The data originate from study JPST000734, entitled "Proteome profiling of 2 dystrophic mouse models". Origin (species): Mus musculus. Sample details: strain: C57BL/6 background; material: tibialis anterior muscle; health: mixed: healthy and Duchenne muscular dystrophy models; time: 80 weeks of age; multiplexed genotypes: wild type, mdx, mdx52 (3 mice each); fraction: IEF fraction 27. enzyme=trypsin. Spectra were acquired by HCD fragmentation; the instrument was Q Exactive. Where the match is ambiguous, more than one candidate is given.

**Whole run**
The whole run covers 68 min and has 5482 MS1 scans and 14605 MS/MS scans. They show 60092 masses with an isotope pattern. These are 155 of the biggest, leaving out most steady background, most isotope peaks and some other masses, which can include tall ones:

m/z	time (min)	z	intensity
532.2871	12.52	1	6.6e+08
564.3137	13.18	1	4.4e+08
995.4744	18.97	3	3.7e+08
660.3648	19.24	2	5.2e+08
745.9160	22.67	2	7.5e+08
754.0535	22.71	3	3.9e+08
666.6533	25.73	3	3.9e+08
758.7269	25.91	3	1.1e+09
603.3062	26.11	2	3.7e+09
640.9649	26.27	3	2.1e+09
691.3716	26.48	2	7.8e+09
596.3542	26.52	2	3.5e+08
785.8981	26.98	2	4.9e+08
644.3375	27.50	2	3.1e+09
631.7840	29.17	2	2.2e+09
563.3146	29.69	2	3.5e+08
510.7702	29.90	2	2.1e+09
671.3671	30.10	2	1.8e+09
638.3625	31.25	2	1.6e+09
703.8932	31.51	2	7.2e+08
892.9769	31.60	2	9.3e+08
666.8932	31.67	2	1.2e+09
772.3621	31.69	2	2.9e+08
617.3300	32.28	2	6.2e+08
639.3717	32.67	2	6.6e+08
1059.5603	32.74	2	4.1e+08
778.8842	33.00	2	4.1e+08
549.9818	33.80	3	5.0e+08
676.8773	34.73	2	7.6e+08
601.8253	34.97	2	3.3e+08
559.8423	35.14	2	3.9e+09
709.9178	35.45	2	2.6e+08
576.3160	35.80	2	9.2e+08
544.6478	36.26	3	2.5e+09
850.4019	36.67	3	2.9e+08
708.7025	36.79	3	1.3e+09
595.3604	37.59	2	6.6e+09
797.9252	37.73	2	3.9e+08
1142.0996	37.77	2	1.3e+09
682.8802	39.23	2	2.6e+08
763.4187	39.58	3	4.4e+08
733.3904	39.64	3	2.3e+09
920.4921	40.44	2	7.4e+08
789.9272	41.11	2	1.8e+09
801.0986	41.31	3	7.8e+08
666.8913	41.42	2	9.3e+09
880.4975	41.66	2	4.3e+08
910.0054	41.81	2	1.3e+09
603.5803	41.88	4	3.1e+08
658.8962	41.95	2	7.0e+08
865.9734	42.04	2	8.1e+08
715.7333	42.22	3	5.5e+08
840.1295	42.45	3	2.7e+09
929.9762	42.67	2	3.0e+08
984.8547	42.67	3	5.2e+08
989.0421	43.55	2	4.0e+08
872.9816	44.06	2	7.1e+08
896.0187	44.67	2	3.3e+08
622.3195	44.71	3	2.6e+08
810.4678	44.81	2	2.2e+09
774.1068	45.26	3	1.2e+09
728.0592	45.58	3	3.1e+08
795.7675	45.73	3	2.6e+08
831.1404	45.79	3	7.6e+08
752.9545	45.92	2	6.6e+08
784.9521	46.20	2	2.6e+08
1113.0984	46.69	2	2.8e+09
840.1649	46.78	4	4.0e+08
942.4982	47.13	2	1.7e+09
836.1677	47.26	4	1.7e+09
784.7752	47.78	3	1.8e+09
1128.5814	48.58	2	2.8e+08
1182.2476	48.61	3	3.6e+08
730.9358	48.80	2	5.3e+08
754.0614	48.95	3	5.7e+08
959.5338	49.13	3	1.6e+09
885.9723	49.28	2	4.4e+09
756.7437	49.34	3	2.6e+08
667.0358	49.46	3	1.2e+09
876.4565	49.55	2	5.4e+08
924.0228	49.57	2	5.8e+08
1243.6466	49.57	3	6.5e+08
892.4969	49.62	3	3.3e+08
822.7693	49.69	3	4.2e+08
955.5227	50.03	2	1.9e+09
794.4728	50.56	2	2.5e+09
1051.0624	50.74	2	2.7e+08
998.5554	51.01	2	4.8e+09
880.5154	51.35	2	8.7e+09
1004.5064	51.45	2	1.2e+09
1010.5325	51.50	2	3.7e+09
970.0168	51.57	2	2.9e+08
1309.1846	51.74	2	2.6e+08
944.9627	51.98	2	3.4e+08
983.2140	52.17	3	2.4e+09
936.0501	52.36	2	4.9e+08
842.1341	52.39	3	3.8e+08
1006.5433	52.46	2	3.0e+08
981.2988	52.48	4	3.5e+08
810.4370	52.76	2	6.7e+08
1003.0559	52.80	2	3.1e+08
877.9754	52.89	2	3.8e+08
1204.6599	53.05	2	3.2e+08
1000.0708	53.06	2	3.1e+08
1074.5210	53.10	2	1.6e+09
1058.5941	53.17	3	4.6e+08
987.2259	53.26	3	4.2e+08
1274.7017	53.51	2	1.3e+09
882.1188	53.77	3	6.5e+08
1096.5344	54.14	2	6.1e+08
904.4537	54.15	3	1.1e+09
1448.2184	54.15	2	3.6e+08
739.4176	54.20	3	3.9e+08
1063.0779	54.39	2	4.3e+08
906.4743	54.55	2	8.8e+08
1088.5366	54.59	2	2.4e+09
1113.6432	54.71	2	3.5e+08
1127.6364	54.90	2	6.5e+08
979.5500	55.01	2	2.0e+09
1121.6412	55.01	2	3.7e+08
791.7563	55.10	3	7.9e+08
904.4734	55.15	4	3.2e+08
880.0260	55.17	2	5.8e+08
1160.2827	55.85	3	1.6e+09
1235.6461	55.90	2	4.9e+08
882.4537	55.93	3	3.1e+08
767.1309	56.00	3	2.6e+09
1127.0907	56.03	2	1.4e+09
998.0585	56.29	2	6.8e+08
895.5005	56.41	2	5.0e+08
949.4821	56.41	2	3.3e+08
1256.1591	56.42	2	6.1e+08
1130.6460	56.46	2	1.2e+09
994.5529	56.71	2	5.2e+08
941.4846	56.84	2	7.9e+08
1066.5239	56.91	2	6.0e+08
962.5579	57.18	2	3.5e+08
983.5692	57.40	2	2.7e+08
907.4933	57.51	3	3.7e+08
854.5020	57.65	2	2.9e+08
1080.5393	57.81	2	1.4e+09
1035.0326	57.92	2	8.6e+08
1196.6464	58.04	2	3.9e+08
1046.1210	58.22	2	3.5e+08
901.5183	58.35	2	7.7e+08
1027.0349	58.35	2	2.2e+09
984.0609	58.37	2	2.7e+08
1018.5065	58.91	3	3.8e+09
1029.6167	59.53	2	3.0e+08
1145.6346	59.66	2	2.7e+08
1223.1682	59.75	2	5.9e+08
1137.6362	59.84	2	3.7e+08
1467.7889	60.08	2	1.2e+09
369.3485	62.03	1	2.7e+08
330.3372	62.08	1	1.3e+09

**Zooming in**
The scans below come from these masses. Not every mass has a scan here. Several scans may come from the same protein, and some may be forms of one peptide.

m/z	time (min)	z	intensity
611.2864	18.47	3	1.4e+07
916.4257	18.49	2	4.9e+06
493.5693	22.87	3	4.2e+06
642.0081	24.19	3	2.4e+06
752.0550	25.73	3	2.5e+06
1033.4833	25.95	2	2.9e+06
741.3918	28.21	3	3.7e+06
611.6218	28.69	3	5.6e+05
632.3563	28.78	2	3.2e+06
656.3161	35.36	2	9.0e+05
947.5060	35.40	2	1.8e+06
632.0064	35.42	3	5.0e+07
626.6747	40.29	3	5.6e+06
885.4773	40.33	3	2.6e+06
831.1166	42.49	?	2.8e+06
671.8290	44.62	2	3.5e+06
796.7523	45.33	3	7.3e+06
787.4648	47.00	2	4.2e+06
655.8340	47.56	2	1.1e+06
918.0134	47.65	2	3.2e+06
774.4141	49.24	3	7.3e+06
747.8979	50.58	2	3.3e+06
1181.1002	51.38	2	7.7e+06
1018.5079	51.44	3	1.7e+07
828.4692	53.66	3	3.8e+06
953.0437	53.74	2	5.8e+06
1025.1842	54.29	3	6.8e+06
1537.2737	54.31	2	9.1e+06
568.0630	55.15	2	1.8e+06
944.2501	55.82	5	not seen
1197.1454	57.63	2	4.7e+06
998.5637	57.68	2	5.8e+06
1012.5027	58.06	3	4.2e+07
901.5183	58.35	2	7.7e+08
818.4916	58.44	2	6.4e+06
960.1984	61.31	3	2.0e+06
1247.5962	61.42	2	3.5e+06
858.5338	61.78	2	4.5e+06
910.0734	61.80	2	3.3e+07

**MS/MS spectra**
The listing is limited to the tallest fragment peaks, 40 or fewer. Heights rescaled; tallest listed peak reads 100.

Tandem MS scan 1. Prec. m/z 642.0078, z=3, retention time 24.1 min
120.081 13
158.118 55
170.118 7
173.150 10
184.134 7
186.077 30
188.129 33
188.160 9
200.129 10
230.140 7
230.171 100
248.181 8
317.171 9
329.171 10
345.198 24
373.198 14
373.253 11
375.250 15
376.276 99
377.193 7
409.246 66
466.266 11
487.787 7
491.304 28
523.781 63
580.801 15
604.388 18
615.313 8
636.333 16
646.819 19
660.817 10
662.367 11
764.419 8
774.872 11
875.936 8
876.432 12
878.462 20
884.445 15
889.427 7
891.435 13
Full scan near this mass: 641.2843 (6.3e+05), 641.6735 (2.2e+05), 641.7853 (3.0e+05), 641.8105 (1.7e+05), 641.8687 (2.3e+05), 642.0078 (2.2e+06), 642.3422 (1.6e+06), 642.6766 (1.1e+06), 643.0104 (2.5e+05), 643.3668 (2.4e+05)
Plausible peptides:
  (+229.16)-DK(+229.16)DNDNC(+57.02)LDK(+229.16) - 99%
Source protein: Angiopoietin-related protein 7 (Angptl7, Q8R1Q3)
Annotated peaks:
230.171,whole tag
345.198,b1
376.276,y1
409.246,b3++
466.266,b4++
491.304,y2
523.781,b5++
580.801,b6++
604.388,y3
636.333,parent-NH3+++
660.817,b7++
764.419,y4
774.872,b9++
878.462,y5

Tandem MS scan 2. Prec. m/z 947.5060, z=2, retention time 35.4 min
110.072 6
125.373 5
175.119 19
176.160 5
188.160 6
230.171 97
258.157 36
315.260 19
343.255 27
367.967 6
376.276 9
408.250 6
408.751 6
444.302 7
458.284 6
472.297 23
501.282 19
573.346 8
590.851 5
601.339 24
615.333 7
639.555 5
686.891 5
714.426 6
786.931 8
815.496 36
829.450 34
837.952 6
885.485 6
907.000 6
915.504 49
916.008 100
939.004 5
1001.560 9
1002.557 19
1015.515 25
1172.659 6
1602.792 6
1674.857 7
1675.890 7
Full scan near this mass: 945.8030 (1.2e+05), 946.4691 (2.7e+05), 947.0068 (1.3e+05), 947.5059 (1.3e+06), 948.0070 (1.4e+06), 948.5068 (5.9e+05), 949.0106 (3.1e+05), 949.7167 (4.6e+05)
Plausible peptides:
  (+229.16)-LEELDADK(+229.16)AEM(+15.99)R - 99%
Source protein: ATP-binding cassette sub-family F member 2 (Abcf2, Q99LE6)
Annotated peaks:
175.119,y1
230.171,whole tag
258.157,y2-CH4SO
315.260,a1
343.255,b1
444.302,a2
472.297,b2
573.346,a3
601.339,b3
686.891,b8++
714.426,b4
786.931,b10++
815.496,y5-CH4SO
829.450,b5
915.504,parent-CH4SO++
916.008,parent-CH4SO++ isotope
1001.560,y7-CH4SO
1015.515,b7

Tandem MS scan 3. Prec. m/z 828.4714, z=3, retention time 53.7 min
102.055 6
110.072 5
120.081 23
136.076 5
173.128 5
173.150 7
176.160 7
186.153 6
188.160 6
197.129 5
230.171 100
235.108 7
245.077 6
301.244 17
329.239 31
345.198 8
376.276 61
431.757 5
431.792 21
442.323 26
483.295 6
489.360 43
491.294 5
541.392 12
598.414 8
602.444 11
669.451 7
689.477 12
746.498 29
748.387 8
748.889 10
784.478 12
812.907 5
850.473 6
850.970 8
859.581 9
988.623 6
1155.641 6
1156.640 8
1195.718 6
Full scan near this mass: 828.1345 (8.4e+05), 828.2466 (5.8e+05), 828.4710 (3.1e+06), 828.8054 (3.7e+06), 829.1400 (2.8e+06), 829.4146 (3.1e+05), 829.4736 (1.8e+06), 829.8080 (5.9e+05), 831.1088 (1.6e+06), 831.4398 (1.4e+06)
Plausible peptides:
  (+229.16)-VLVGAN(+0.98)FEEVAFDEK(+229.16)K(+229.16) - 99%
Source protein: Protein disulfide-isomerase (P4hb, P09103)
Annotated peaks:
102.055,immonium E
120.081,immonium F
230.171,whole tag
301.244,a1
329.239,b1
376.276,y1
431.792,y3++
442.323,b2
541.392,b3
598.414,b4
669.451,b5
784.478,b6
850.473,y10++
850.970,y10++ isotope
1195.718,y6

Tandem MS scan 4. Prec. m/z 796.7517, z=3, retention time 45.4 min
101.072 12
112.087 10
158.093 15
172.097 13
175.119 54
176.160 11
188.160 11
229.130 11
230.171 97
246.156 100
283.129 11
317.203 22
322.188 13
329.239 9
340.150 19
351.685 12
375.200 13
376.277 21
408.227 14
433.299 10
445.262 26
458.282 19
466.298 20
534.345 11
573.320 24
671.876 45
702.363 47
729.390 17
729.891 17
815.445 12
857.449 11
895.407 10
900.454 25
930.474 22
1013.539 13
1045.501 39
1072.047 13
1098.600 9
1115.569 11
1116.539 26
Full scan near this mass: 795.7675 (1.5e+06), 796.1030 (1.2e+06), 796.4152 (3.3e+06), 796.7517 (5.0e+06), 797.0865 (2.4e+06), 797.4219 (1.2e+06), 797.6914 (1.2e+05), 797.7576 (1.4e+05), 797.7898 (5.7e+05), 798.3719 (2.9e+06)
Plausible peptides:
  (+229.16)-SQQELDDALQIGSLREEAR isolated at M+1 - 99%
Source protein: Transforming, acidic coiled-coil containing protein 2 (Tacc2, E9Q8T1)
Annotated peaks:
101.072,immonium Q
112.087,immonium R-NH3
158.093,y1-NH3
175.119,y1
229.130,y2-NH3
230.171,whole tag
246.156,y2
317.203,b1
375.200,y3
445.262,b2
573.320,b3
671.876,y12++
702.363,b4
729.390,y13++
729.891,y13++ isotope
815.445,b5
900.454,y8-NH3
930.474,b6
1013.539,y9-NH3
1045.501,b7
1116.539,b8

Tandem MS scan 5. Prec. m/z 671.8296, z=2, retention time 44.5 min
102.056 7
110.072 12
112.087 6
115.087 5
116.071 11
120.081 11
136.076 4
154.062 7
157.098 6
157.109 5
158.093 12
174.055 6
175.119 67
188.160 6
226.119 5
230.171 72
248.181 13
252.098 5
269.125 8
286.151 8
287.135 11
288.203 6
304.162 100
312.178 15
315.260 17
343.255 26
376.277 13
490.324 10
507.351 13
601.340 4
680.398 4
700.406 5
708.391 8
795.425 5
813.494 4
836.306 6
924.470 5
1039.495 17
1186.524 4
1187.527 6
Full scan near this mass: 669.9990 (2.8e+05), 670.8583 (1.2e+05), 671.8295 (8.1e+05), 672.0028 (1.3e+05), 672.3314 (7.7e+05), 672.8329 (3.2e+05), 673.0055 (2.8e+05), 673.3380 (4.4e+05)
Plausible peptides:
  (+229.16)-LFW(+31.99)SEDER - 90%
Source protein: Phenylalanine--tRNA ligase, mitochondrial (Fars2, Q99M01)
Annotated peaks:
102.056,immonium E
112.087,immonium R-NH3
120.081,immonium F
157.109,y1-H2O
158.093,y1-NH3
175.119,y1
230.171,whole tag
286.151,y2-H2O
287.135,y2-NH3
304.162,y2
315.260,a1
343.255,b1
490.324,b2
680.398,a3
708.391,b3
795.425,b4
836.306,y6-NH3
924.470,b5
1039.495,b6

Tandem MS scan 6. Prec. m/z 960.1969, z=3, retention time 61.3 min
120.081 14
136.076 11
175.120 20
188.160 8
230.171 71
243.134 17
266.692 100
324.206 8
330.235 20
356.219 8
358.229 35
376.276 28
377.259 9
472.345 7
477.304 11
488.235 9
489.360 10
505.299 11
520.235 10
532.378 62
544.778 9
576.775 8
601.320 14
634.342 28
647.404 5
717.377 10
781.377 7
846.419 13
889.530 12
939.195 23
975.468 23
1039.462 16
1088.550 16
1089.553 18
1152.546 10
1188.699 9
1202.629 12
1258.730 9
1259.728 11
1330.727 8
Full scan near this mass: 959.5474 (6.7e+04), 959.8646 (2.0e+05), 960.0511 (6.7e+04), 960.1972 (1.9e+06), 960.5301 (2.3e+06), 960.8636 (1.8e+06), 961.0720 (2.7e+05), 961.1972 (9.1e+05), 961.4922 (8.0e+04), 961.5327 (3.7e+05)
Plausible peptides:
  (+229.16)-QFEM(+15.99)EELILELAAQVLEDK(+229.16)GV - 85%
Source protein: Calsequestrin-1 (Casq1, O09165)
Annotated peaks:
120.081,immonium F
230.171,whole tag
324.206,y4++
330.235,a1
356.219,ELI internal
358.229,b1
477.304,a2
505.299,b2
634.342,b3
647.404,y4
717.377,b4-CH4SO
781.377,b4
846.419,b5-CH4SO
889.530,y6
975.468,b6-CH4SO
1039.462,b6
1088.550,b7-CH4SO
1089.553,b7-CH4SO isotope
1152.546,b7
1258.730,y10
1259.728,y10 isotope

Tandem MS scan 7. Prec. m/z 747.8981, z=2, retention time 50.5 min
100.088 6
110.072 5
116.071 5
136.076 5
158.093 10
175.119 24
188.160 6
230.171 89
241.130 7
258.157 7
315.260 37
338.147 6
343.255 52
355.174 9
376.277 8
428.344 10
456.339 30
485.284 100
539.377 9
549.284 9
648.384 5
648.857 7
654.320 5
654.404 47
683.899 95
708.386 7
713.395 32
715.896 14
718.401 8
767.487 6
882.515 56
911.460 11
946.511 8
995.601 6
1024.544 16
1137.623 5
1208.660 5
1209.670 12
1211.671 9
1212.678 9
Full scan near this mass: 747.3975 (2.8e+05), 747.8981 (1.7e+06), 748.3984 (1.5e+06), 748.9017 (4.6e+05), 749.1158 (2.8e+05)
Plausible peptides:
  (+229.16)-LLM(+15.99)DLDINM(+15.99)R - 99%
Source protein: Dual specificity mitogen-activated protein kinase kinase 3 (Map2k3, O09110)
Annotated peaks:
158.093,y1-NH3
175.119,y1
230.171,whole tag
258.157,y2-CH4SO
315.260,a1
343.255,b1
428.344,a2
456.339,b2
485.284,y4-CH4SO
539.377,b3-CH4SO
549.284,y4
654.404,b4-CH4SO
713.395,y6-CH4SO
715.896,parent-CH4SO++
718.401,b4
767.487,b5-CH4SO
882.515,b6-CH4SO
946.511,b6
995.601,b7-CH4SO

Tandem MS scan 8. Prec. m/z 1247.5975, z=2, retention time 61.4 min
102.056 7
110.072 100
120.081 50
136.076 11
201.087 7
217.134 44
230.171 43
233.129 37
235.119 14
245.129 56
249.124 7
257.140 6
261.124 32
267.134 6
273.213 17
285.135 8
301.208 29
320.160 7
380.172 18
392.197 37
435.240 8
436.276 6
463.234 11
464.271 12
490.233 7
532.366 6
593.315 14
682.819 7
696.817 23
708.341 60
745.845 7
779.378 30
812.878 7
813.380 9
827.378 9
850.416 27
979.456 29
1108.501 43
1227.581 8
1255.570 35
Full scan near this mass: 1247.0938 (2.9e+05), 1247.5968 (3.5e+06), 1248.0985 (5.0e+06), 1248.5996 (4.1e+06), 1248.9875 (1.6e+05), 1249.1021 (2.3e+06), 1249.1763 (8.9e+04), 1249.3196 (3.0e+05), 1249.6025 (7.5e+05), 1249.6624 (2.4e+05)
Plausible peptides:
  (+229.16)-AYEDAAEEFHPYIPFFATF - 99%
Source protein: Calsequestrin-1 (Casq1, O09165)
Annotated peaks:
102.056,immonium E
110.072,immonium H
120.081,immonium F
136.076,immonium Y
201.087,AE internal
217.134,PF-CO internal
230.171,whole tag
233.129,PY-CO internal
235.119,HP internal
245.129,PF internal
249.124,y2-H2O
257.140,FH-CO internal
261.124,PY internal
267.134,y2
273.213,a1
285.135,FH internal
301.208,b1
320.160,y3-H2O
392.197,PFF internal
436.276,a2
463.234,PFFA internal
464.271,b2
593.315,b3
696.817,b10++
708.341,b4
779.378,b5
850.416,b6
979.456,b7
1108.501,b8
1227.581,a9
1255.570,b9

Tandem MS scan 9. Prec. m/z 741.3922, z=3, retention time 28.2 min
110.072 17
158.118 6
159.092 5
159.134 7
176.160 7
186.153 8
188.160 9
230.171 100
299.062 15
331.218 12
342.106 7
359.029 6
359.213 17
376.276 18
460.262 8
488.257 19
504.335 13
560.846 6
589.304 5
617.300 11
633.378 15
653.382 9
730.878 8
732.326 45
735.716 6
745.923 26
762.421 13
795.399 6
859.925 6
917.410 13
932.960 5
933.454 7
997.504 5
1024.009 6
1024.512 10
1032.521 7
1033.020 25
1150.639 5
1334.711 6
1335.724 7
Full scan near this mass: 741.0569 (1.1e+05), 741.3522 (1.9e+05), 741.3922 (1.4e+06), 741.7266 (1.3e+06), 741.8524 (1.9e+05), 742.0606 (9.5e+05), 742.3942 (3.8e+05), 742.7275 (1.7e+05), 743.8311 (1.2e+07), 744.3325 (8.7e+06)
Plausible peptides:
  (+229.16)-EEEDGQWK(+229.16)EEQK(+229.16) - 99%
Source protein: Protein SEC13 homolog (Sec13, Q9D1M0)
Annotated peaks:
159.092,immonium W
230.171,whole tag
331.218,a1
359.213,b1
376.276,y1
460.262,a2
488.257,b2
504.335,y2
589.304,a3
617.300,b3
633.378,y3
653.382,y6++
730.878,b8++
732.326,b4
735.716,parent-NH3+++
745.923,y8++
762.421,y4
795.399,b9++
859.925,b10++
917.410,b6

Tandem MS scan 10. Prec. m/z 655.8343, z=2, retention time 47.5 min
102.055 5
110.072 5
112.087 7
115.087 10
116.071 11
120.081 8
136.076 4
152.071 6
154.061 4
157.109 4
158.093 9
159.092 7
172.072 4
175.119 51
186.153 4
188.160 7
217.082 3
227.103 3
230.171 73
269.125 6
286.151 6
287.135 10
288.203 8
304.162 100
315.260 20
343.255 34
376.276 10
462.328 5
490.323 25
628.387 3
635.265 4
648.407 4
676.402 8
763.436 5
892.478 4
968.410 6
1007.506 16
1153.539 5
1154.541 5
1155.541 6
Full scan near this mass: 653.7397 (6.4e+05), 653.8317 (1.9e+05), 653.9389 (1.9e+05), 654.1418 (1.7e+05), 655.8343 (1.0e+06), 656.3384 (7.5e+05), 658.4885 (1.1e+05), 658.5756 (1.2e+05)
Relative to scan 5, this peptide measures about 31.99 Da lighter. Recurring here: scan 5's b1, b2, y1 and y2. Shifted by that mass: scan 5's b3 to 676.402, b4 to 763.436, b5 to 892.478, b6 to 1007.506.
Plausible peptides:
  (+229.16)-LFWSEDER - 99%
Source protein: Phenylalanine--tRNA ligase, mitochondrial (Fars2, Q99M01)
Annotated peaks:
102.055,immonium E
112.087,immonium R-NH3
120.081,immonium F
157.109,y1-H2O
158.093,y1-NH3
159.092,immonium W
175.119,y1
217.082,SE internal
230.171,whole tag
286.151,y2-H2O
287.135,y2-NH3
304.162,y2
315.260,a1
343.255,b1
462.328,a2
490.323,b2
635.265,y5
648.407,a3
676.402,b3
763.436,b4
892.478,b5
968.410,y7
1007.506,b6

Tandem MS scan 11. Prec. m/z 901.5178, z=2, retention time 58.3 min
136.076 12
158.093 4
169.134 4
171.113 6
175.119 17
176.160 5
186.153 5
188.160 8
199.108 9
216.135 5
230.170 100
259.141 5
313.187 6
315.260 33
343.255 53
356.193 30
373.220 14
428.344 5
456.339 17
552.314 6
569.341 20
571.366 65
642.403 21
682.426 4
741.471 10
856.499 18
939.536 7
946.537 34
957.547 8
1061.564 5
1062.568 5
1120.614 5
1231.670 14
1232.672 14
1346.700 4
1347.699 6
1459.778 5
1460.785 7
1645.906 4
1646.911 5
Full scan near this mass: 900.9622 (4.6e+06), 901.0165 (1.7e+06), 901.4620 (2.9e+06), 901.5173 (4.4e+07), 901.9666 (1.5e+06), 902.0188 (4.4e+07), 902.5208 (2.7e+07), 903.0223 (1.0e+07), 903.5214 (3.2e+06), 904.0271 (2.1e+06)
Plausible peptides:
  (+229.16)-LLDAVDTYIPVPTR - 99%
Source protein: Elongation factor Tu, mitochondrial (Tufm, Q8BFR5)
Annotated peaks:
136.076,immonium Y
158.093,y1-NH3
171.113,AV internal
175.119,y1
199.108,PT internal
230.170,whole tag
259.141,y2-NH3
315.260,a1
343.255,b1
356.193,y3-NH3
373.220,y3
428.344,a2
456.339,b2
552.314,y5-NH3
569.341,y5
571.366,b3
642.403,b4
682.426,y6
741.471,b5
856.499,b6
939.536,b7-H2O
946.537,y8
957.547,b7
1061.564,y9
1062.568,y9 isotope
1120.614,b8
1231.670,y11
1232.672,y11 isotope
1346.700,y12
1347.699,y12 isotope
1459.778,y13
1460.785,y13 isotope

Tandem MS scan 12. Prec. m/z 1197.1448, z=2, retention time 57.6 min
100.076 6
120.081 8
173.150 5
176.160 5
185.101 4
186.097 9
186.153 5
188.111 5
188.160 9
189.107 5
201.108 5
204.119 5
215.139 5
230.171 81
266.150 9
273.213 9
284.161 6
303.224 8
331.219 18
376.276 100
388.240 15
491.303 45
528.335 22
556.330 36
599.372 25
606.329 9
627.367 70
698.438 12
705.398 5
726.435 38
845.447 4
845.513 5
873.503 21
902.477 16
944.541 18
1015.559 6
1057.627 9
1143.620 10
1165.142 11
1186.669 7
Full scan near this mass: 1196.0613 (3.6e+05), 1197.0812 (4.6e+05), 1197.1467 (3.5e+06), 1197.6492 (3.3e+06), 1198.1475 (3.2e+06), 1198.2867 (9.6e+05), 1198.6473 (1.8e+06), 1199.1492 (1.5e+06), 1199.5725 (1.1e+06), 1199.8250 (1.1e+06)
Plausible peptides:
  (+229.16)-TGPAAVFALEGALGGM(+15.99)VDDK(+229.16) - 99%
Source protein: Dysferlin (Dysf, Q9ESD7)
Annotated peaks:
120.081,immonium F
230.171,whole tag
303.224,a1
331.219,b1
376.276,y1
388.240,b2
491.303,y2
528.335,a4
556.330,b4
599.372,a5
606.329,y3
627.367,b5
698.438,a6
705.398,y4
726.435,b6
845.513,a7
873.503,b7
902.477,y7-CH4SO
944.541,b8
1015.559,y8-CH4SO
1057.627,b9
1143.620,y10-CH4SO
1165.142,parent-CH4SO++
1186.669,b10

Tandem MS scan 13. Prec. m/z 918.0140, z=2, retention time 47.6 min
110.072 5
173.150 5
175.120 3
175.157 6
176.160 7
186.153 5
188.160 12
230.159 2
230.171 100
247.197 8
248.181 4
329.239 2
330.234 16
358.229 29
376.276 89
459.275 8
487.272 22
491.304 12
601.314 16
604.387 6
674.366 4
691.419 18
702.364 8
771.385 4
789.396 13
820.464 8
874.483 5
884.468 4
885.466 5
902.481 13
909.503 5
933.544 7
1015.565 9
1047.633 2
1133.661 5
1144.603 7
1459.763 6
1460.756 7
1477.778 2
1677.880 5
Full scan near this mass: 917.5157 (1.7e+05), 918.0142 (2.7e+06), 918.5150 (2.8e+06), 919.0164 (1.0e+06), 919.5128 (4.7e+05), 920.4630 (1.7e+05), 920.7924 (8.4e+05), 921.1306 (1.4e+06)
Plausible peptides:
  (+229.16)-QENTSLLESLDK(+229.16) - 99%
Source protein: Pericentrin (Pcnt, P48725)
Annotated peaks:
230.171,whole tag
330.234,a1
358.229,b1
376.276,y1
459.275,a2
487.272,b2
491.304,y2
601.314,b3
604.387,y3
674.366,a4
691.419,y4
702.364,b4
771.385,b5-H2O
789.396,b5
820.464,y5
874.483,a6
884.468,b6-H2O
885.466,b6-H2O isotope
902.481,b6
909.503,parent-NH3++
933.544,y6
1015.565,b7
1133.661,y8
1144.603,b8
1459.763,b11
1460.756,y11-NH3

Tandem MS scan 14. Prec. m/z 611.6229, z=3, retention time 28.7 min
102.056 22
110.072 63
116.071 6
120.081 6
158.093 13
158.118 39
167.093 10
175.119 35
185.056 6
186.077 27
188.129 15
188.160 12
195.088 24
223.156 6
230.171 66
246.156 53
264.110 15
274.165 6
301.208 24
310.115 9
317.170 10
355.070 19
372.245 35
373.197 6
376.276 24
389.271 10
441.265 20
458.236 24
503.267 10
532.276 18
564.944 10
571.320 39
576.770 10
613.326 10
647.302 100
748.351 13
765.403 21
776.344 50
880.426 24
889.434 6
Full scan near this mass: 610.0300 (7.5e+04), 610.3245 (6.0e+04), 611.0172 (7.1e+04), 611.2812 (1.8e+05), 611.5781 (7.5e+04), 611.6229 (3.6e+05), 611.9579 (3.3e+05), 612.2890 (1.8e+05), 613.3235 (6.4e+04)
Plausible peptides:
  (+229.16)-AAC(+57.02)DEIN(+0.98)GHLM(+15.99)EAR - 90%
Source protein: Nesprin-1 (Syne1, Q6ZWR6)
Annotated peaks:
102.056,immonium E
110.072,immonium H
158.093,y1-NH3
167.093,GH-CO internal
175.119,y1
195.088,GH internal
230.171,whole tag
246.156,y2
301.208,b1
310.115,N(+0.98)GH internal
372.245,b2
458.236,y4-CH4SO
532.276,b3
571.320,y5-CH4SO
647.302,b4
748.351,a5
765.403,y7-CH4SO
776.344,b5
880.426,y8-CH4SO
889.434,b6

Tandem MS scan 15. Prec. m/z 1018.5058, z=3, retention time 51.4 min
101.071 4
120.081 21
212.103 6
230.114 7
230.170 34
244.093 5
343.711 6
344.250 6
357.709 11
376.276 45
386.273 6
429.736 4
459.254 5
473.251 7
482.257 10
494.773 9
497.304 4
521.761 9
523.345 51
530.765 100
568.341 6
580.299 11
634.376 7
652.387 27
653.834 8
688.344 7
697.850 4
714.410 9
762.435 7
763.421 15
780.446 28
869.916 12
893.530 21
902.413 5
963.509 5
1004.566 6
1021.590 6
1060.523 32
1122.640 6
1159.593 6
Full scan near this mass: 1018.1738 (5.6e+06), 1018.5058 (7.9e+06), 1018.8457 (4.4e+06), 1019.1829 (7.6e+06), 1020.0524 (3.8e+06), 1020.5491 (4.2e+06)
Plausible peptides:
  (+229.16)-AQIM(+15.99)ADELFSSHTDLDSDPELDK(+229.16) isolated at M+2 - 35%
  (+229.16)-LERHLSPEEFQEVFGMSIEEFDR - 20%
More than one peptide fits the precursor and some of the fragments.
Source protein: Nuclear pore complex protein Nup133 (Nup133, Q8R0G9), if the peptide is right
Annotated peaks (best match):
101.071,immonium Q
120.081,immonium F
230.170,whole tag
376.276,y1
473.251,y6++
688.344,y10++

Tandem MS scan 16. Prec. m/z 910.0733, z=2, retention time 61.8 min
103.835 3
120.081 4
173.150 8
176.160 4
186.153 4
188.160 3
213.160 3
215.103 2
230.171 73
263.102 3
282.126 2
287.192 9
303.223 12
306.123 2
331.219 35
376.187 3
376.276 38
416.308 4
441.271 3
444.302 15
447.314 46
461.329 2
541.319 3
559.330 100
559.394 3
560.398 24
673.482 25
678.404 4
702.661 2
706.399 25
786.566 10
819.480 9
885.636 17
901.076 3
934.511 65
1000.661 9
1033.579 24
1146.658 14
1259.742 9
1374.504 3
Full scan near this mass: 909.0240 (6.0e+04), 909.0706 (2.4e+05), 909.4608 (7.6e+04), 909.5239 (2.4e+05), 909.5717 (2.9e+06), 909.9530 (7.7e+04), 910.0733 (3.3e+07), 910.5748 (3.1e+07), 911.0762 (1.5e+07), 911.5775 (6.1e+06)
Plausible peptides:
  (+229.16)-TLDFIDVLLLAK(+229.16) - 99%
Source protein: Cytochrome P450, family 4, subfamily f, polypeptide 37 (Cyp4f37, Q3V1F1)
Annotated peaks:
120.081,immonium F
213.160,VL internal
215.103,DV internal
230.171,whole tag
263.102,DF internal
303.223,a1
331.219,b1
376.187,LDF internal
376.276,y1
416.308,a2
441.271,IDVL internal
444.302,b2
447.314,y2
541.319,b3-H2O
559.330,b3
560.398,y3
673.482,y4
678.404,a4
706.399,b4
786.566,y5
819.480,b5
885.636,y6
934.511,b6
1000.661,y7
1033.579,b7
1146.658,b8
1259.742,b9

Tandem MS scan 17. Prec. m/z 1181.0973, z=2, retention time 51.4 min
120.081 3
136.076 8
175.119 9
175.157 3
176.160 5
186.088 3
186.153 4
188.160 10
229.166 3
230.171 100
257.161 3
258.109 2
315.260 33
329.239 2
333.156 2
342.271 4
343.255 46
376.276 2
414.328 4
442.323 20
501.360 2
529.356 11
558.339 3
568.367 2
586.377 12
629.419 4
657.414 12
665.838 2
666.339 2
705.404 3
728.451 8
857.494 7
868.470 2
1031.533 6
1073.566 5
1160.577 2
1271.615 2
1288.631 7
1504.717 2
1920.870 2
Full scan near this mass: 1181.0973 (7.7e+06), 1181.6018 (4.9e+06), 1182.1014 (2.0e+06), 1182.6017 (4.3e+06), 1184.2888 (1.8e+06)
Plausible peptides:
  (+229.16)-IVSGAAETDQEYYFGQVVR - 99%
Source protein: Complement factor H (Cfh, P06909)
Annotated peaks:
120.081,immonium F
136.076,immonium Y
175.119,y1
186.088,GQ internal
230.171,whole tag
257.161,y2-NH3
258.109,QE internal
315.260,a1
333.156,FGQ internal
343.255,b1
414.328,a2
442.323,b2
501.360,a3
529.356,b3
558.339,y5
568.367,b4-H2O
586.377,b4
629.419,a5
657.414,b5
705.404,y6
728.451,b6
857.494,b7
868.470,y7
1031.533,y8
1073.566,b9
1160.577,y9
1271.615,y10-NH3
1288.631,y10
1504.717,y12

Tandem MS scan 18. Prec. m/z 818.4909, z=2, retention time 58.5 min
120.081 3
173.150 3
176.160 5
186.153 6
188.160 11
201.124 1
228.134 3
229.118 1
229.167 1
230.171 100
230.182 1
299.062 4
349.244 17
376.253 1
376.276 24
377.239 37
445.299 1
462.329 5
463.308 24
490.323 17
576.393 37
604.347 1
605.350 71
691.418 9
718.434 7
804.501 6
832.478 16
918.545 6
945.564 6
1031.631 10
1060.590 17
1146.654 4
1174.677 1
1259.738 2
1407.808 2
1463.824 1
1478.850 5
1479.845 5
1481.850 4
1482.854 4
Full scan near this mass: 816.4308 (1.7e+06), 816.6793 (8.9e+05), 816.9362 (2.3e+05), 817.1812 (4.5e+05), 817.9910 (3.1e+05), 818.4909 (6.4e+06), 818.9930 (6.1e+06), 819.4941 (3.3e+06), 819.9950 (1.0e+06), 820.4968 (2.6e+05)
Plausible peptides:
  (+229.16)-FLDLNLDLSK(+229.16) - 99%
Source protein: NADH dehydrogenase [ubiquinone] flavoprotein 3, mitochondrial (Ndufv3, Q8BK30)
Annotated peaks:
120.081,immonium F
201.124,LS internal
228.134,LN internal
229.118,LD internal
230.171,whole tag
349.244,a1
376.276,y1
377.239,b1
445.299,y2-H2O
462.329,a2
463.308,y2
490.323,b2
576.393,y3
605.350,b3
691.418,y4
718.434,b4
804.501,y5
832.478,b5
918.545,y6
945.564,b6
1031.631,y7
1060.590,b7
1146.654,y8
1259.738,y9

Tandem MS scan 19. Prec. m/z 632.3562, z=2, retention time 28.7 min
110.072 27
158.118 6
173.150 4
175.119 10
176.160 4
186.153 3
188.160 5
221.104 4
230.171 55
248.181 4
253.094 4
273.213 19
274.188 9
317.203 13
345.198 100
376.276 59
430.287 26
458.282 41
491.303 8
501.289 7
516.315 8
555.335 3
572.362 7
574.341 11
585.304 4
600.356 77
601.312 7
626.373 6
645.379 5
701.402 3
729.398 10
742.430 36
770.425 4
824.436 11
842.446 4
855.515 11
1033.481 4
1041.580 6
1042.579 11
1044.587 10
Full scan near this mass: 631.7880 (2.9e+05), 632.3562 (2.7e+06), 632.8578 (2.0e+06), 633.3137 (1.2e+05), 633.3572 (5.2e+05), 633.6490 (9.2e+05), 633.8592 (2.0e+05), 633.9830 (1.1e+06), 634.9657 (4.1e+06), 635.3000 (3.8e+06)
Plausible peptides:
  (+229.16)-DLPAM(+15.99)DK(+229.16) - 99%
Source protein: Dysferlin (Dysf, Q9ESD7)
Annotated peaks:
230.171,whole tag
317.203,a1
345.198,b1
376.276,y1
430.287,a2
458.282,b2
491.303,y2
555.335,b3
574.341,y3-CH4SO
600.356,parent-CH4SO++
626.373,b4
645.379,y4-CH4SO
742.430,y5-CH4SO
824.436,b6-CH4SO
855.515,y6-CH4SO

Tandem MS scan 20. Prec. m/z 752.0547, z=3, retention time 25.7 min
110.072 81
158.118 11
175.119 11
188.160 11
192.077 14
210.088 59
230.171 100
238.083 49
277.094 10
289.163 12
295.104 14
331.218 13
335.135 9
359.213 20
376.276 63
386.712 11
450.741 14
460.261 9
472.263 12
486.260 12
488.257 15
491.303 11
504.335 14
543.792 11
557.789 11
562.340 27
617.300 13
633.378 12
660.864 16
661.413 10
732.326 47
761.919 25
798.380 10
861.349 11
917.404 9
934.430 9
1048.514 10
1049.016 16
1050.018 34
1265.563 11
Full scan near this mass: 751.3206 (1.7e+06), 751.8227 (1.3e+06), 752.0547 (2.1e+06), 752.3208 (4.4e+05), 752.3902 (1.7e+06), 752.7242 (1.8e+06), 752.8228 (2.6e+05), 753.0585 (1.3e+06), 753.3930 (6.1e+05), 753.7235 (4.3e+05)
Compared with scan 9, this peptide measures about 31.99 Da heavier. The peaks in common include that scan's b1, b2, b3, b4, b6, y1, y2 and y3. Shifted by that mass, divided by the ion's charge: that scan's y8++ to 761.919.
Plausible peptides:
  (+229.16)-EEEDGQW(+31.99)K(+229.16)EEQK(+229.16) - 85%
Source protein: Protein SEC13 homolog (Sec13, Q9D1M0)
Annotated peaks:
230.171,whole tag
331.218,a1
359.213,b1
376.276,y1
460.261,a2
488.257,b2
504.335,y2
617.300,b3
633.378,y3
660.864,y6-NH3++
732.326,b4
761.919,y8++
917.404,b6

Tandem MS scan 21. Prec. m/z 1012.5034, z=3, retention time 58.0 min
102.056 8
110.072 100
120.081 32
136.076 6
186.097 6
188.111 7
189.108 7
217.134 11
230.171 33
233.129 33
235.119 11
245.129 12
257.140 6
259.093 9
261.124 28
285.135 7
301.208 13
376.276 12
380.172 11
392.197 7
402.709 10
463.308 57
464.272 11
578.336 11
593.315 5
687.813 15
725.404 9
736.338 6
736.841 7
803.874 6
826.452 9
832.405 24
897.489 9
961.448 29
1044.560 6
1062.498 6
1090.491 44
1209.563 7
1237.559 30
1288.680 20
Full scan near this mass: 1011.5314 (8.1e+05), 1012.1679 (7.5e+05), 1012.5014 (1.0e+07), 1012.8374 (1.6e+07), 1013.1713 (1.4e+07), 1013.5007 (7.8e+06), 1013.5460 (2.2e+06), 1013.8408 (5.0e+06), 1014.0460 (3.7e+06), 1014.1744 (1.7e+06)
Relative to scan 8, this peptide measures about 541.31 Da heavier. Recurring here: that scan's b1, b2 and b3.
Plausible peptides:
  (+229.16)-AYED(-18.01)AAEEFHPYIPFFATFDSK(+229.16) - 85%
Source protein: Calsequestrin-1 (Casq1, O09165)
Annotated peaks:
102.056,immonium E
110.072,immonium H
120.081,immonium F
136.076,immonium Y
217.134,PF-CO internal
230.171,whole tag
233.129,PY-CO internal
235.119,HP internal
245.129,PF internal
257.140,FH-CO internal
259.093,EE internal
261.124,PY internal
285.135,FH internal
301.208,b1
376.276,y1
392.197,PFF internal
463.308,y2
464.272,b2
578.336,y3
593.315,b3
687.813,b10++
725.404,y4
736.338,b11++
736.841,b11++ isotope
826.452,y5
832.405,b6
897.489,y6
961.448,b7
1044.560,y7
1062.498,a8
1090.491,b8
1209.563,a9
1237.559,b9
1288.680,y9

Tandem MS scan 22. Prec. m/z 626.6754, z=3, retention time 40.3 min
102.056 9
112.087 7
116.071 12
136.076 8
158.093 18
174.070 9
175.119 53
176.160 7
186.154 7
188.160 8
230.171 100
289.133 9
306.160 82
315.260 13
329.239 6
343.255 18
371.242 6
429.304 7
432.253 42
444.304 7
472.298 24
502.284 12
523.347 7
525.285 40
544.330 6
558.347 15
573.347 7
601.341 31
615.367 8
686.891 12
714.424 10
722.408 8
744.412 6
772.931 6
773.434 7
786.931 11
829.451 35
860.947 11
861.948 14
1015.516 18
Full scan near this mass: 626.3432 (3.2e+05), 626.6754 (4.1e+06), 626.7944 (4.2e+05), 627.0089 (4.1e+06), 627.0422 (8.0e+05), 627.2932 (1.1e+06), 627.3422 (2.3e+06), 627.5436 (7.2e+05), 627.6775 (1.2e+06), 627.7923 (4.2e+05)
Relative to scan 2, the neutral mass is about 15.99 Da lighter. Recurring here: that scan's b2, b3, b4, b5, b7, b8++, b10++ and y1.
Plausible peptides:
  (+229.16)-LEELDADK(+229.16)AEMR - 99%
Source protein: ATP-binding cassette sub-family F member 2 (Abcf2, Q99LE6)
Annotated peaks:
102.056,immonium E
112.087,immonium R-NH3
158.093,y1-NH3
175.119,y1
230.171,whole tag
289.133,y2-NH3
306.160,y2
315.260,a1
343.255,b1
429.304,K(+229.16)A internal
432.253,y5++
444.304,a2
472.298,b2
525.285,y7++
544.330,ADK(+229.16) internal
558.347,K(+229.16)AE internal
573.347,a3
601.341,b3
615.367,ADK(+229.16)A internal
686.891,b8++
714.424,b4
722.408,b9++
786.931,b10++
829.451,b5
1015.516,b7

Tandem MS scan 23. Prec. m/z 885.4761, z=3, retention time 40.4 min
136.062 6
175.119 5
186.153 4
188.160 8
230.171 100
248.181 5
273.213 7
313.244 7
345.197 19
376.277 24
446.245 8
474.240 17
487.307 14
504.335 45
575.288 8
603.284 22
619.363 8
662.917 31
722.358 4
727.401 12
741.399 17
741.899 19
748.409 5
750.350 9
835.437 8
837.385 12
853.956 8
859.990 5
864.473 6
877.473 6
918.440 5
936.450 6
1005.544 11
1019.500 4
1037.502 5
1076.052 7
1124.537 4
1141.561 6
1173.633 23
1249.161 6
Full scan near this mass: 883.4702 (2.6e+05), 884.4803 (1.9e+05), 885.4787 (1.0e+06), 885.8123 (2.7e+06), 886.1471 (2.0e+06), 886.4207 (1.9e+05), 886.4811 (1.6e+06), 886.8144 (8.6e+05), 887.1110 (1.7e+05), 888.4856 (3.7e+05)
Plausible peptides:
  (+229.16)-DEEFSVTSK(+229.16)PAGLSEDQK(+229.16) - 99%
Source protein: Cardiomyopathy-associated protein 5 (Cmya5, Q70KF4)
Annotated peaks:
230.171,whole tag
345.197,b1
376.277,y1
446.245,a2
474.240,b2
487.307,y2-NH3
504.335,y2
575.288,a3
603.284,b3
619.363,y3
722.358,a4
741.399,b9++
741.899,b9++ isotope
748.409,y4
750.350,b4
835.437,y5
837.385,b5
853.956,b12++
859.990,y12++
918.440,b6-H2O
936.450,b6
1005.544,y7
1019.500,b7-H2O
1037.502,b7
1076.052,b16++
1124.537,b8
1173.633,y9

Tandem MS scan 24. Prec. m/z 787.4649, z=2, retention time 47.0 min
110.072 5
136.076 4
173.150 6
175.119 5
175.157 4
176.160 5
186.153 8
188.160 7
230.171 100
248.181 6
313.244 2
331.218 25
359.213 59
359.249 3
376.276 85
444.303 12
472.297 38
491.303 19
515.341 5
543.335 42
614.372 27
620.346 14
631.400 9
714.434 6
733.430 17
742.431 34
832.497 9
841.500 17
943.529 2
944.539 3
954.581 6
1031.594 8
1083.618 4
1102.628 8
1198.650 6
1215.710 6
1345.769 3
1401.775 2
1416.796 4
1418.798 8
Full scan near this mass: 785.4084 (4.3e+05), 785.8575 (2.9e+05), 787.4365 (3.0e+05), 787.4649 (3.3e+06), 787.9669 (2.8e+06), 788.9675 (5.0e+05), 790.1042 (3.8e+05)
Plausible peptides:
  (+229.16)-ELAAQVLEDK(+229.16) - 99%
Source protein: Calsequestrin-1 (Casq1, O09165)
Annotated peaks:
230.171,whole tag
331.218,a1
359.213,b1
359.249,y1-NH3
376.276,y1
444.303,a2
472.297,b2
491.303,y2
515.341,a3
543.335,b3
614.372,b4
620.346,y3
714.434,a5
733.430,y4
742.431,b5
832.497,y5
841.500,b6
943.529,y6-NH3
954.581,b7
1031.594,y7
1083.618,b8
1102.628,y8
1198.650,b9
1215.710,y9

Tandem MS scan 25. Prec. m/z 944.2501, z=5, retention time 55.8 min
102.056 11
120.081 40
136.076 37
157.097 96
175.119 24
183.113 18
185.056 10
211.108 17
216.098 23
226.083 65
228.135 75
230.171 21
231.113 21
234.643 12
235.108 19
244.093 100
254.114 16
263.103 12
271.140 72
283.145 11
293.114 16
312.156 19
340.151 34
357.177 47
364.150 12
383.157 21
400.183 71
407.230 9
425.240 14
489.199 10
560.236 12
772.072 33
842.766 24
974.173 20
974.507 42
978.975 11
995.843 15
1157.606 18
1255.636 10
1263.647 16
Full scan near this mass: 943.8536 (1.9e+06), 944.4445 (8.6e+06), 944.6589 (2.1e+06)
Plausible peptides:
  (+229.16)-LNEIDFYEAFM(+15.99)EEPMTIPDK(+100.02)PNSEEEIVSFVEEHRR isolated at M+2 - 15%
  (+229.16)-LNEIDFYEAFMEEPM(+15.99)TIPDK(+100.02)PNSEEEIVSFVEEHRR isolated at M+2 - 15%
These differ only in where the modification sits.
Source protein: Calsequestrin-1 (Casq1, O09165), if the peptide is right
Annotated peaks (best match):
102.056,immonium E
120.081,immonium F
136.076,immonium Y
175.119,y1
230.171,whole tag
234.643,y3++
978.975,y16++
1255.636,y20++

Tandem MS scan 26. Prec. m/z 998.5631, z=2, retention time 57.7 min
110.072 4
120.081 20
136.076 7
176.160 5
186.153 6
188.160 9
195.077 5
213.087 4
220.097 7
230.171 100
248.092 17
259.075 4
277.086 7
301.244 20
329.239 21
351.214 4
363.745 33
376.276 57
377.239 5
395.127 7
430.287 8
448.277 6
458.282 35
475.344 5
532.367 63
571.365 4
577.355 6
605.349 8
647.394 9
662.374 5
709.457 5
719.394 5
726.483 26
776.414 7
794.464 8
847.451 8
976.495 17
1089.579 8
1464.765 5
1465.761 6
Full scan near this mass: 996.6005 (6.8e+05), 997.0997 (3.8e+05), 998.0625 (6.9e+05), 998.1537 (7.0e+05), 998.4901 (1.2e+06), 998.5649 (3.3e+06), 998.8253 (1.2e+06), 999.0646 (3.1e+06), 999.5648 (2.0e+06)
Plausible peptides:
  (+229.16)-VEFGGGAELLFDGVK(+229.16) - 99%
Source protein: Ubiquitin-related modifier 1 (Urm1, Q9D2P4)
Annotated peaks:
120.081,immonium F
230.171,whole tag
301.244,a1
329.239,b1
376.276,y1
430.287,a2
458.282,b2
475.344,y2
532.367,y3
577.355,a3
605.349,b3
647.394,y4
662.374,b4
719.394,b5
776.414,b6
794.464,y5
847.451,b7
976.495,b8
1089.579,b9
1464.765,b12
1465.761,b12 isotope

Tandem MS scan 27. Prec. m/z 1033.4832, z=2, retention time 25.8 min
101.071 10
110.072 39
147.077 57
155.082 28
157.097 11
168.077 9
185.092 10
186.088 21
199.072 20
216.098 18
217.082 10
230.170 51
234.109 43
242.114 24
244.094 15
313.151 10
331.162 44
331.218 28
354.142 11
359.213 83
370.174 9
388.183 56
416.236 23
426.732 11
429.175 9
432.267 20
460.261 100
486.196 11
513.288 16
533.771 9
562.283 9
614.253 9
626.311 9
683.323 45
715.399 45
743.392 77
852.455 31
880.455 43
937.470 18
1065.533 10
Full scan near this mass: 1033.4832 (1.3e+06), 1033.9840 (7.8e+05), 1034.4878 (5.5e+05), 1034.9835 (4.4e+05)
Plausible peptides:
  (+229.16)-ETPWHGQGQDQGQGPSQ - 99%
Source protein: Synaptophysin-like protein 2 (Sypl2, O89104)
Annotated peaks:
101.071,immonium Q
110.072,immonium H
147.077,y1
155.082,GP internal
157.097,PS-CO internal
185.092,PS internal
186.088,GQ internal
216.098,y2-H2O
217.082,y2-NH3
230.170,whole tag
234.109,y2
242.114,GPS internal
244.094,QD internal
313.151,y3-H2O
331.162,y3
331.218,a1
359.213,b1
370.174,y4-H2O
388.183,y4
429.175,QGQD internal
432.267,a2
460.261,b2
683.323,b10++
715.399,a4
743.392,b4
852.455,a5
880.455,b5
937.470,b6
1065.533,b7

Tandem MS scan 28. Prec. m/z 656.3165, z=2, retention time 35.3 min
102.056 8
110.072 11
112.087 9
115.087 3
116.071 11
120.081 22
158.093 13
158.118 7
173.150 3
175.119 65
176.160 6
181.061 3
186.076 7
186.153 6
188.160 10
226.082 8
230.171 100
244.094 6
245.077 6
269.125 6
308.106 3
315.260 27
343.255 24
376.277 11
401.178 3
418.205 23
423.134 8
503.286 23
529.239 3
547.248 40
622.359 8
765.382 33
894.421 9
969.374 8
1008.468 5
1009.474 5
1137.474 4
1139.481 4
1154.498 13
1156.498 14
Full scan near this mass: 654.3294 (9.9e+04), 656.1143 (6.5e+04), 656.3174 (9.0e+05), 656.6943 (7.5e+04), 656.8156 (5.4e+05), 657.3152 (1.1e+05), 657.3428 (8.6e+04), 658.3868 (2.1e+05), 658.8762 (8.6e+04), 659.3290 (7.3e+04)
Plausible peptides:
  (+229.16)-IC(+57.02)FDENER - 99%
Source protein: Guanylate cyclase soluble subunit alpha-2 (Gucy1a2, F8VQK3)
Annotated peaks:
102.056,immonium E
112.087,immonium R-NH3
120.081,immonium F
158.093,y1-NH3
175.119,y1
226.082,EN-H2O internal
230.171,whole tag
244.094,EN internal
245.077,DE internal
308.106,C(+57.02)F internal
315.260,a1
343.255,b1
401.178,y3-NH3
418.205,y3
423.134,C(+57.02)FD internal
503.286,b2
529.239,y4-H2O
547.248,y4
622.359,a3
765.382,b4
894.421,b5
969.374,y7
1008.468,b6
1009.474,b6 isotope

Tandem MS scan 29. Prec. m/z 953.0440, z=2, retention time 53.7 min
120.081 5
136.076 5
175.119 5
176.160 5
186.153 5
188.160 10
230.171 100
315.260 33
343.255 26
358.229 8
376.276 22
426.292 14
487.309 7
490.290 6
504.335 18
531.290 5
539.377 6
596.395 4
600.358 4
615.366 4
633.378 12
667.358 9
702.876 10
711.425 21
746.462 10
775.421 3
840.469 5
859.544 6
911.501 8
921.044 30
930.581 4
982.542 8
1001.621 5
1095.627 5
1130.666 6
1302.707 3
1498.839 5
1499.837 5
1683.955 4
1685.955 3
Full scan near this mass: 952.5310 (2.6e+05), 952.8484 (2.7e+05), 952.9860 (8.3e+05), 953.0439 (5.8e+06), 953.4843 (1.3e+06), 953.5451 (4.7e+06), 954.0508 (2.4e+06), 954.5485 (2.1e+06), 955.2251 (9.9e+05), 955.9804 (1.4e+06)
Plausible peptides:
  (+229.16)-IM(+15.99)LGDEAALLEQK(+229.16) - 99%
Source protein: Nuclear pore complex protein Nup85 (Nup85, Q8R480)
Annotated peaks:
230.171,whole tag
315.260,a1
343.255,b1
376.276,y1
426.292,b2-CH4SO
487.309,y2-NH3
490.290,b2
504.335,y2
539.377,b3-CH4SO
596.395,b4-CH4SO
615.366,y3-H2O
633.378,y3
711.425,b5-CH4SO
746.462,y4
775.421,b5
840.469,b6-CH4SO
859.544,y5
911.501,b7-CH4SO
921.044,parent-CH4SO++
930.581,y6
982.542,b8-CH4SO
1001.621,y7
1095.627,b9-CH4SO
1130.666,y8
1302.707,y10
1498.839,y12-CH4SO
1499.837,y12-CH4SO isotope

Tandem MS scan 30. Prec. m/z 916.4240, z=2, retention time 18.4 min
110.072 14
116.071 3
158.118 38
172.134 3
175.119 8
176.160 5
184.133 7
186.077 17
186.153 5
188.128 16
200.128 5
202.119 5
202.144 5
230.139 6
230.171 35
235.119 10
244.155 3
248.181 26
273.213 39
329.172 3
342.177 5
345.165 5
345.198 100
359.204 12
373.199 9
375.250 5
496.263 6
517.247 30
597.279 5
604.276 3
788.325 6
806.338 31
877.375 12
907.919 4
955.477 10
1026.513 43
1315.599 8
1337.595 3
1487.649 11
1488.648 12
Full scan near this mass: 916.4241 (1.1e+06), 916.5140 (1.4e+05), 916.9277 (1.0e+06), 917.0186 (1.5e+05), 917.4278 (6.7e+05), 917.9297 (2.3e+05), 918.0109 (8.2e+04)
Plausible peptides:
  (+229.16)-N(+0.98)GDSSDAPAYGAHPSR - 99%
Source protein: Isoform 2 of Torsin-1A-interacting protein 1 (Tor1aip1, Q921T2-2) (or a close relative)
Annotated peaks:
110.072,immonium H
175.119,y1
230.171,whole tag
235.119,HP internal
342.177,y3-NH3
345.198,b1
359.204,y3
496.263,y4
517.247,b3
597.279,PAYGAH internal
604.276,b4
788.325,b6-H2O
806.338,b6
877.375,b7
907.919,parent-NH3++
955.477,y9
1026.513,y10
1315.599,y13
1487.649,y15
1488.648,y15 isotope

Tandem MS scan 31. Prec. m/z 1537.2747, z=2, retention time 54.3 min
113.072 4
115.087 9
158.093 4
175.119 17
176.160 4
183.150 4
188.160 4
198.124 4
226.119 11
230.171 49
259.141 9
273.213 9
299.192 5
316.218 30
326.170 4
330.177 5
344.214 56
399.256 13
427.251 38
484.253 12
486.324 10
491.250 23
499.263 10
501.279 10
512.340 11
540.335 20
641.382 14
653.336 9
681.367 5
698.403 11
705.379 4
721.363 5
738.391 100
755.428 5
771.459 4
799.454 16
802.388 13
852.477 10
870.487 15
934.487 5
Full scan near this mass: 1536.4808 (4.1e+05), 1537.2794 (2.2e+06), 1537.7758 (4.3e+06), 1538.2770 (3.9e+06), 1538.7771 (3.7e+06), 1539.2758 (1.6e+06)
Plausible peptides:
  (+229.16)-NM(+15.99)ITGTAPLDGC(+57.02)ILVVAANDGPM(+15.99)PQTR - 90%
Source protein: Elongation factor Tu, mitochondrial (Tufm, Q8BFR5)
Annotated peaks:
158.093,y1-NH3
175.119,y1
230.171,whole tag
259.141,y2-NH3
316.218,a1
326.170,PLD internal
344.214,b1
427.251,b2-CH4SO
484.253,y4-NH3
491.250,b2
501.279,y4
540.335,b3-CH4SO
641.382,b4-CH4SO
681.367,y6-CH4SO
698.403,b5-CH4SO
705.379,b4
738.391,y7-CH4SO
799.454,b6-CH4SO
802.388,y7
870.487,b7-CH4SO
934.487,b7

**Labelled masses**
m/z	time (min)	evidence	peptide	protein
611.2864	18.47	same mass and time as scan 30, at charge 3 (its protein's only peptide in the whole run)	(+229.16)-N(+0.98)GDSSDAPAYGAHPSR	Tor1aip1 (or a close relative) (rests on one peptide)
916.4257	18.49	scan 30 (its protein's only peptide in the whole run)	(+229.16)-N(+0.98)GDSSDAPAYGAHPSR	Tor1aip1 (or a close relative) (rests on one peptide)
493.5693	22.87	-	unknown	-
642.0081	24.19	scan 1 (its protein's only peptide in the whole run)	(+229.16)-DK(+229.16)DNDNC(+57.02)LDK(+229.16)	Angptl7 (rests on one peptide)
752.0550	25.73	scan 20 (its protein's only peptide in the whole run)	(+229.16)-EEEDGQW(+31.99)K(+229.16)EEQK(+229.16)	Sec13 (rests on one peptide)
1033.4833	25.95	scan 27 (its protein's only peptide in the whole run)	(+229.16)-ETPWHGQGQDQGQGPSQ	Sypl2 (rests on one peptide)
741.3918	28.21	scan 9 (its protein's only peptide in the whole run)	(+229.16)-EEEDGQWK(+229.16)EEQK(+229.16)	Sec13 (rests on one peptide)
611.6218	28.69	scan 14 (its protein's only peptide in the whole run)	(+229.16)-AAC(+57.02)DEIN(+0.98)GHLM(+15.99)EAR	Syne1 (rests on one peptide)
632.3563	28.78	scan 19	(+229.16)-DLPAM(+15.99)DK(+229.16)	Dysf
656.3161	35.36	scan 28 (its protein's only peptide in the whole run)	(+229.16)-IC(+57.02)FDENER	Gucy1a2 (rests on one peptide)
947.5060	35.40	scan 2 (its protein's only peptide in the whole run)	(+229.16)-LEELDADK(+229.16)AEM(+15.99)R	Abcf2 (rests on one peptide)
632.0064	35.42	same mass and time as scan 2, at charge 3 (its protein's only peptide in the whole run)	(+229.16)-LEELDADK(+229.16)AEM(+15.99)R	Abcf2 (rests on one peptide)
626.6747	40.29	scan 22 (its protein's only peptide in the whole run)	(+229.16)-LEELDADK(+229.16)AEMR	Abcf2 (rests on one peptide)
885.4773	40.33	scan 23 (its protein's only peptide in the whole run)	(+229.16)-DEEFSVTSK(+229.16)PAGLSEDQK(+229.16)	Cmya5 (rests on one peptide)
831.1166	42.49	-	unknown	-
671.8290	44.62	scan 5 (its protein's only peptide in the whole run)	(+229.16)-LFW(+31.99)SEDER	Fars2 (rests on one peptide)
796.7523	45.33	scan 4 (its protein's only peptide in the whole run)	(+229.16)-SQQELDDALQIGSLREEAR isolated at M+1	Tacc2 (rests on one peptide)
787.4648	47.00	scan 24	(+229.16)-ELAAQVLEDK(+229.16)	Casq1
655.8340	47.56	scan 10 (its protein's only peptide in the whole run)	(+229.16)-LFWSEDER	Fars2 (rests on one peptide)
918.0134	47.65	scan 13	(+229.16)-QENTSLLESLDK(+229.16)	Pcnt
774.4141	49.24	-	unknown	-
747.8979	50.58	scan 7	(+229.16)-LLM(+15.99)DLDINM(+15.99)R	Map2k3
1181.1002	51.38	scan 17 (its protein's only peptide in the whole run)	(+229.16)-IVSGAAETDQEYYFGQVVR	Cfh (rests on one peptide)
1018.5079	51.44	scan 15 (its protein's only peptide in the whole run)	(+229.16)-AQIM(+15.99)ADELFSSHTDLDSDPELDK(+229.16) isolated at M+2 (only a guess)	Nup133, if the peptide is right (rests on one peptide)
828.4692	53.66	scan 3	(+229.16)-VLVGAN(+0.98)FEEVAFDEK(+229.16)K(+229.16)	P4hb
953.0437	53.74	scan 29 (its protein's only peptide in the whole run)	(+229.16)-IM(+15.99)LGDEAALLEQK(+229.16)	Nup85 (rests on one peptide)
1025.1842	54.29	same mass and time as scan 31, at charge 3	(+229.16)-NM(+15.99)ITGTAPLDGC(+57.02)ILVVAANDGPM(+15.99)PQTR	Tufm
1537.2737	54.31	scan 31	(+229.16)-NM(+15.99)ITGTAPLDGC(+57.02)ILVVAANDGPM(+15.99)PQTR	Tufm
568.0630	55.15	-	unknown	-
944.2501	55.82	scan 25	(+229.16)-LNEIDFYEAFM(+15.99)EEPMTIPDK(+100.02)PNSEEEIVSFVEEHRR isolated at M+2 (only a guess)	Casq1, if the peptide is right
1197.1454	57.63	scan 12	(+229.16)-TGPAAVFALEGALGGM(+15.99)VDDK(+229.16)	Dysf
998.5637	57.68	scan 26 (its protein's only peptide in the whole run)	(+229.16)-VEFGGGAELLFDGVK(+229.16)	Urm1 (rests on one peptide)
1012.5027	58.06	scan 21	(+229.16)-AYED(-18.01)AAEEFHPYIPFFATFDSK(+229.16)	Casq1
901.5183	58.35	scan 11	(+229.16)-LLDAVDTYIPVPTR	Tufm
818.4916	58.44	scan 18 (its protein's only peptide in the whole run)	(+229.16)-FLDLNLDLSK(+229.16)	Ndufv3 (rests on one peptide)
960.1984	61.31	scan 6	(+229.16)-QFEM(+15.99)EELILELAAQVLEDK(+229.16)GV	Casq1
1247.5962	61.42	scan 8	(+229.16)-AYEDAAEEFHPYIPFFATF	Casq1
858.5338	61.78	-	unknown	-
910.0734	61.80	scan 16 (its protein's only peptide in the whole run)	(+229.16)-TLDFIDVLLLAK(+229.16)	Cyp4f37 (rests on one peptide)

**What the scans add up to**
- Scans 6, 8, 21 and 24: 4 peptides of Calsequestrin-1 (Casq1, O09165). These scans cover residues 84-104 and 196-217 of its 405 residues. Scan 25 may belong here too.
- Scans 11 and 31: 2 peptides of Elongation factor Tu, mitochondrial (Tufm, Q8BFR5). These scans cover residues 136-162 and 239-252 of its 452 residues.
- Scans 12 and 19: 2 peptides of Dysferlin (Dysf, Q9ESD7). These scans cover residues 1114-1133 and 1173-1179 of its 2090 residues.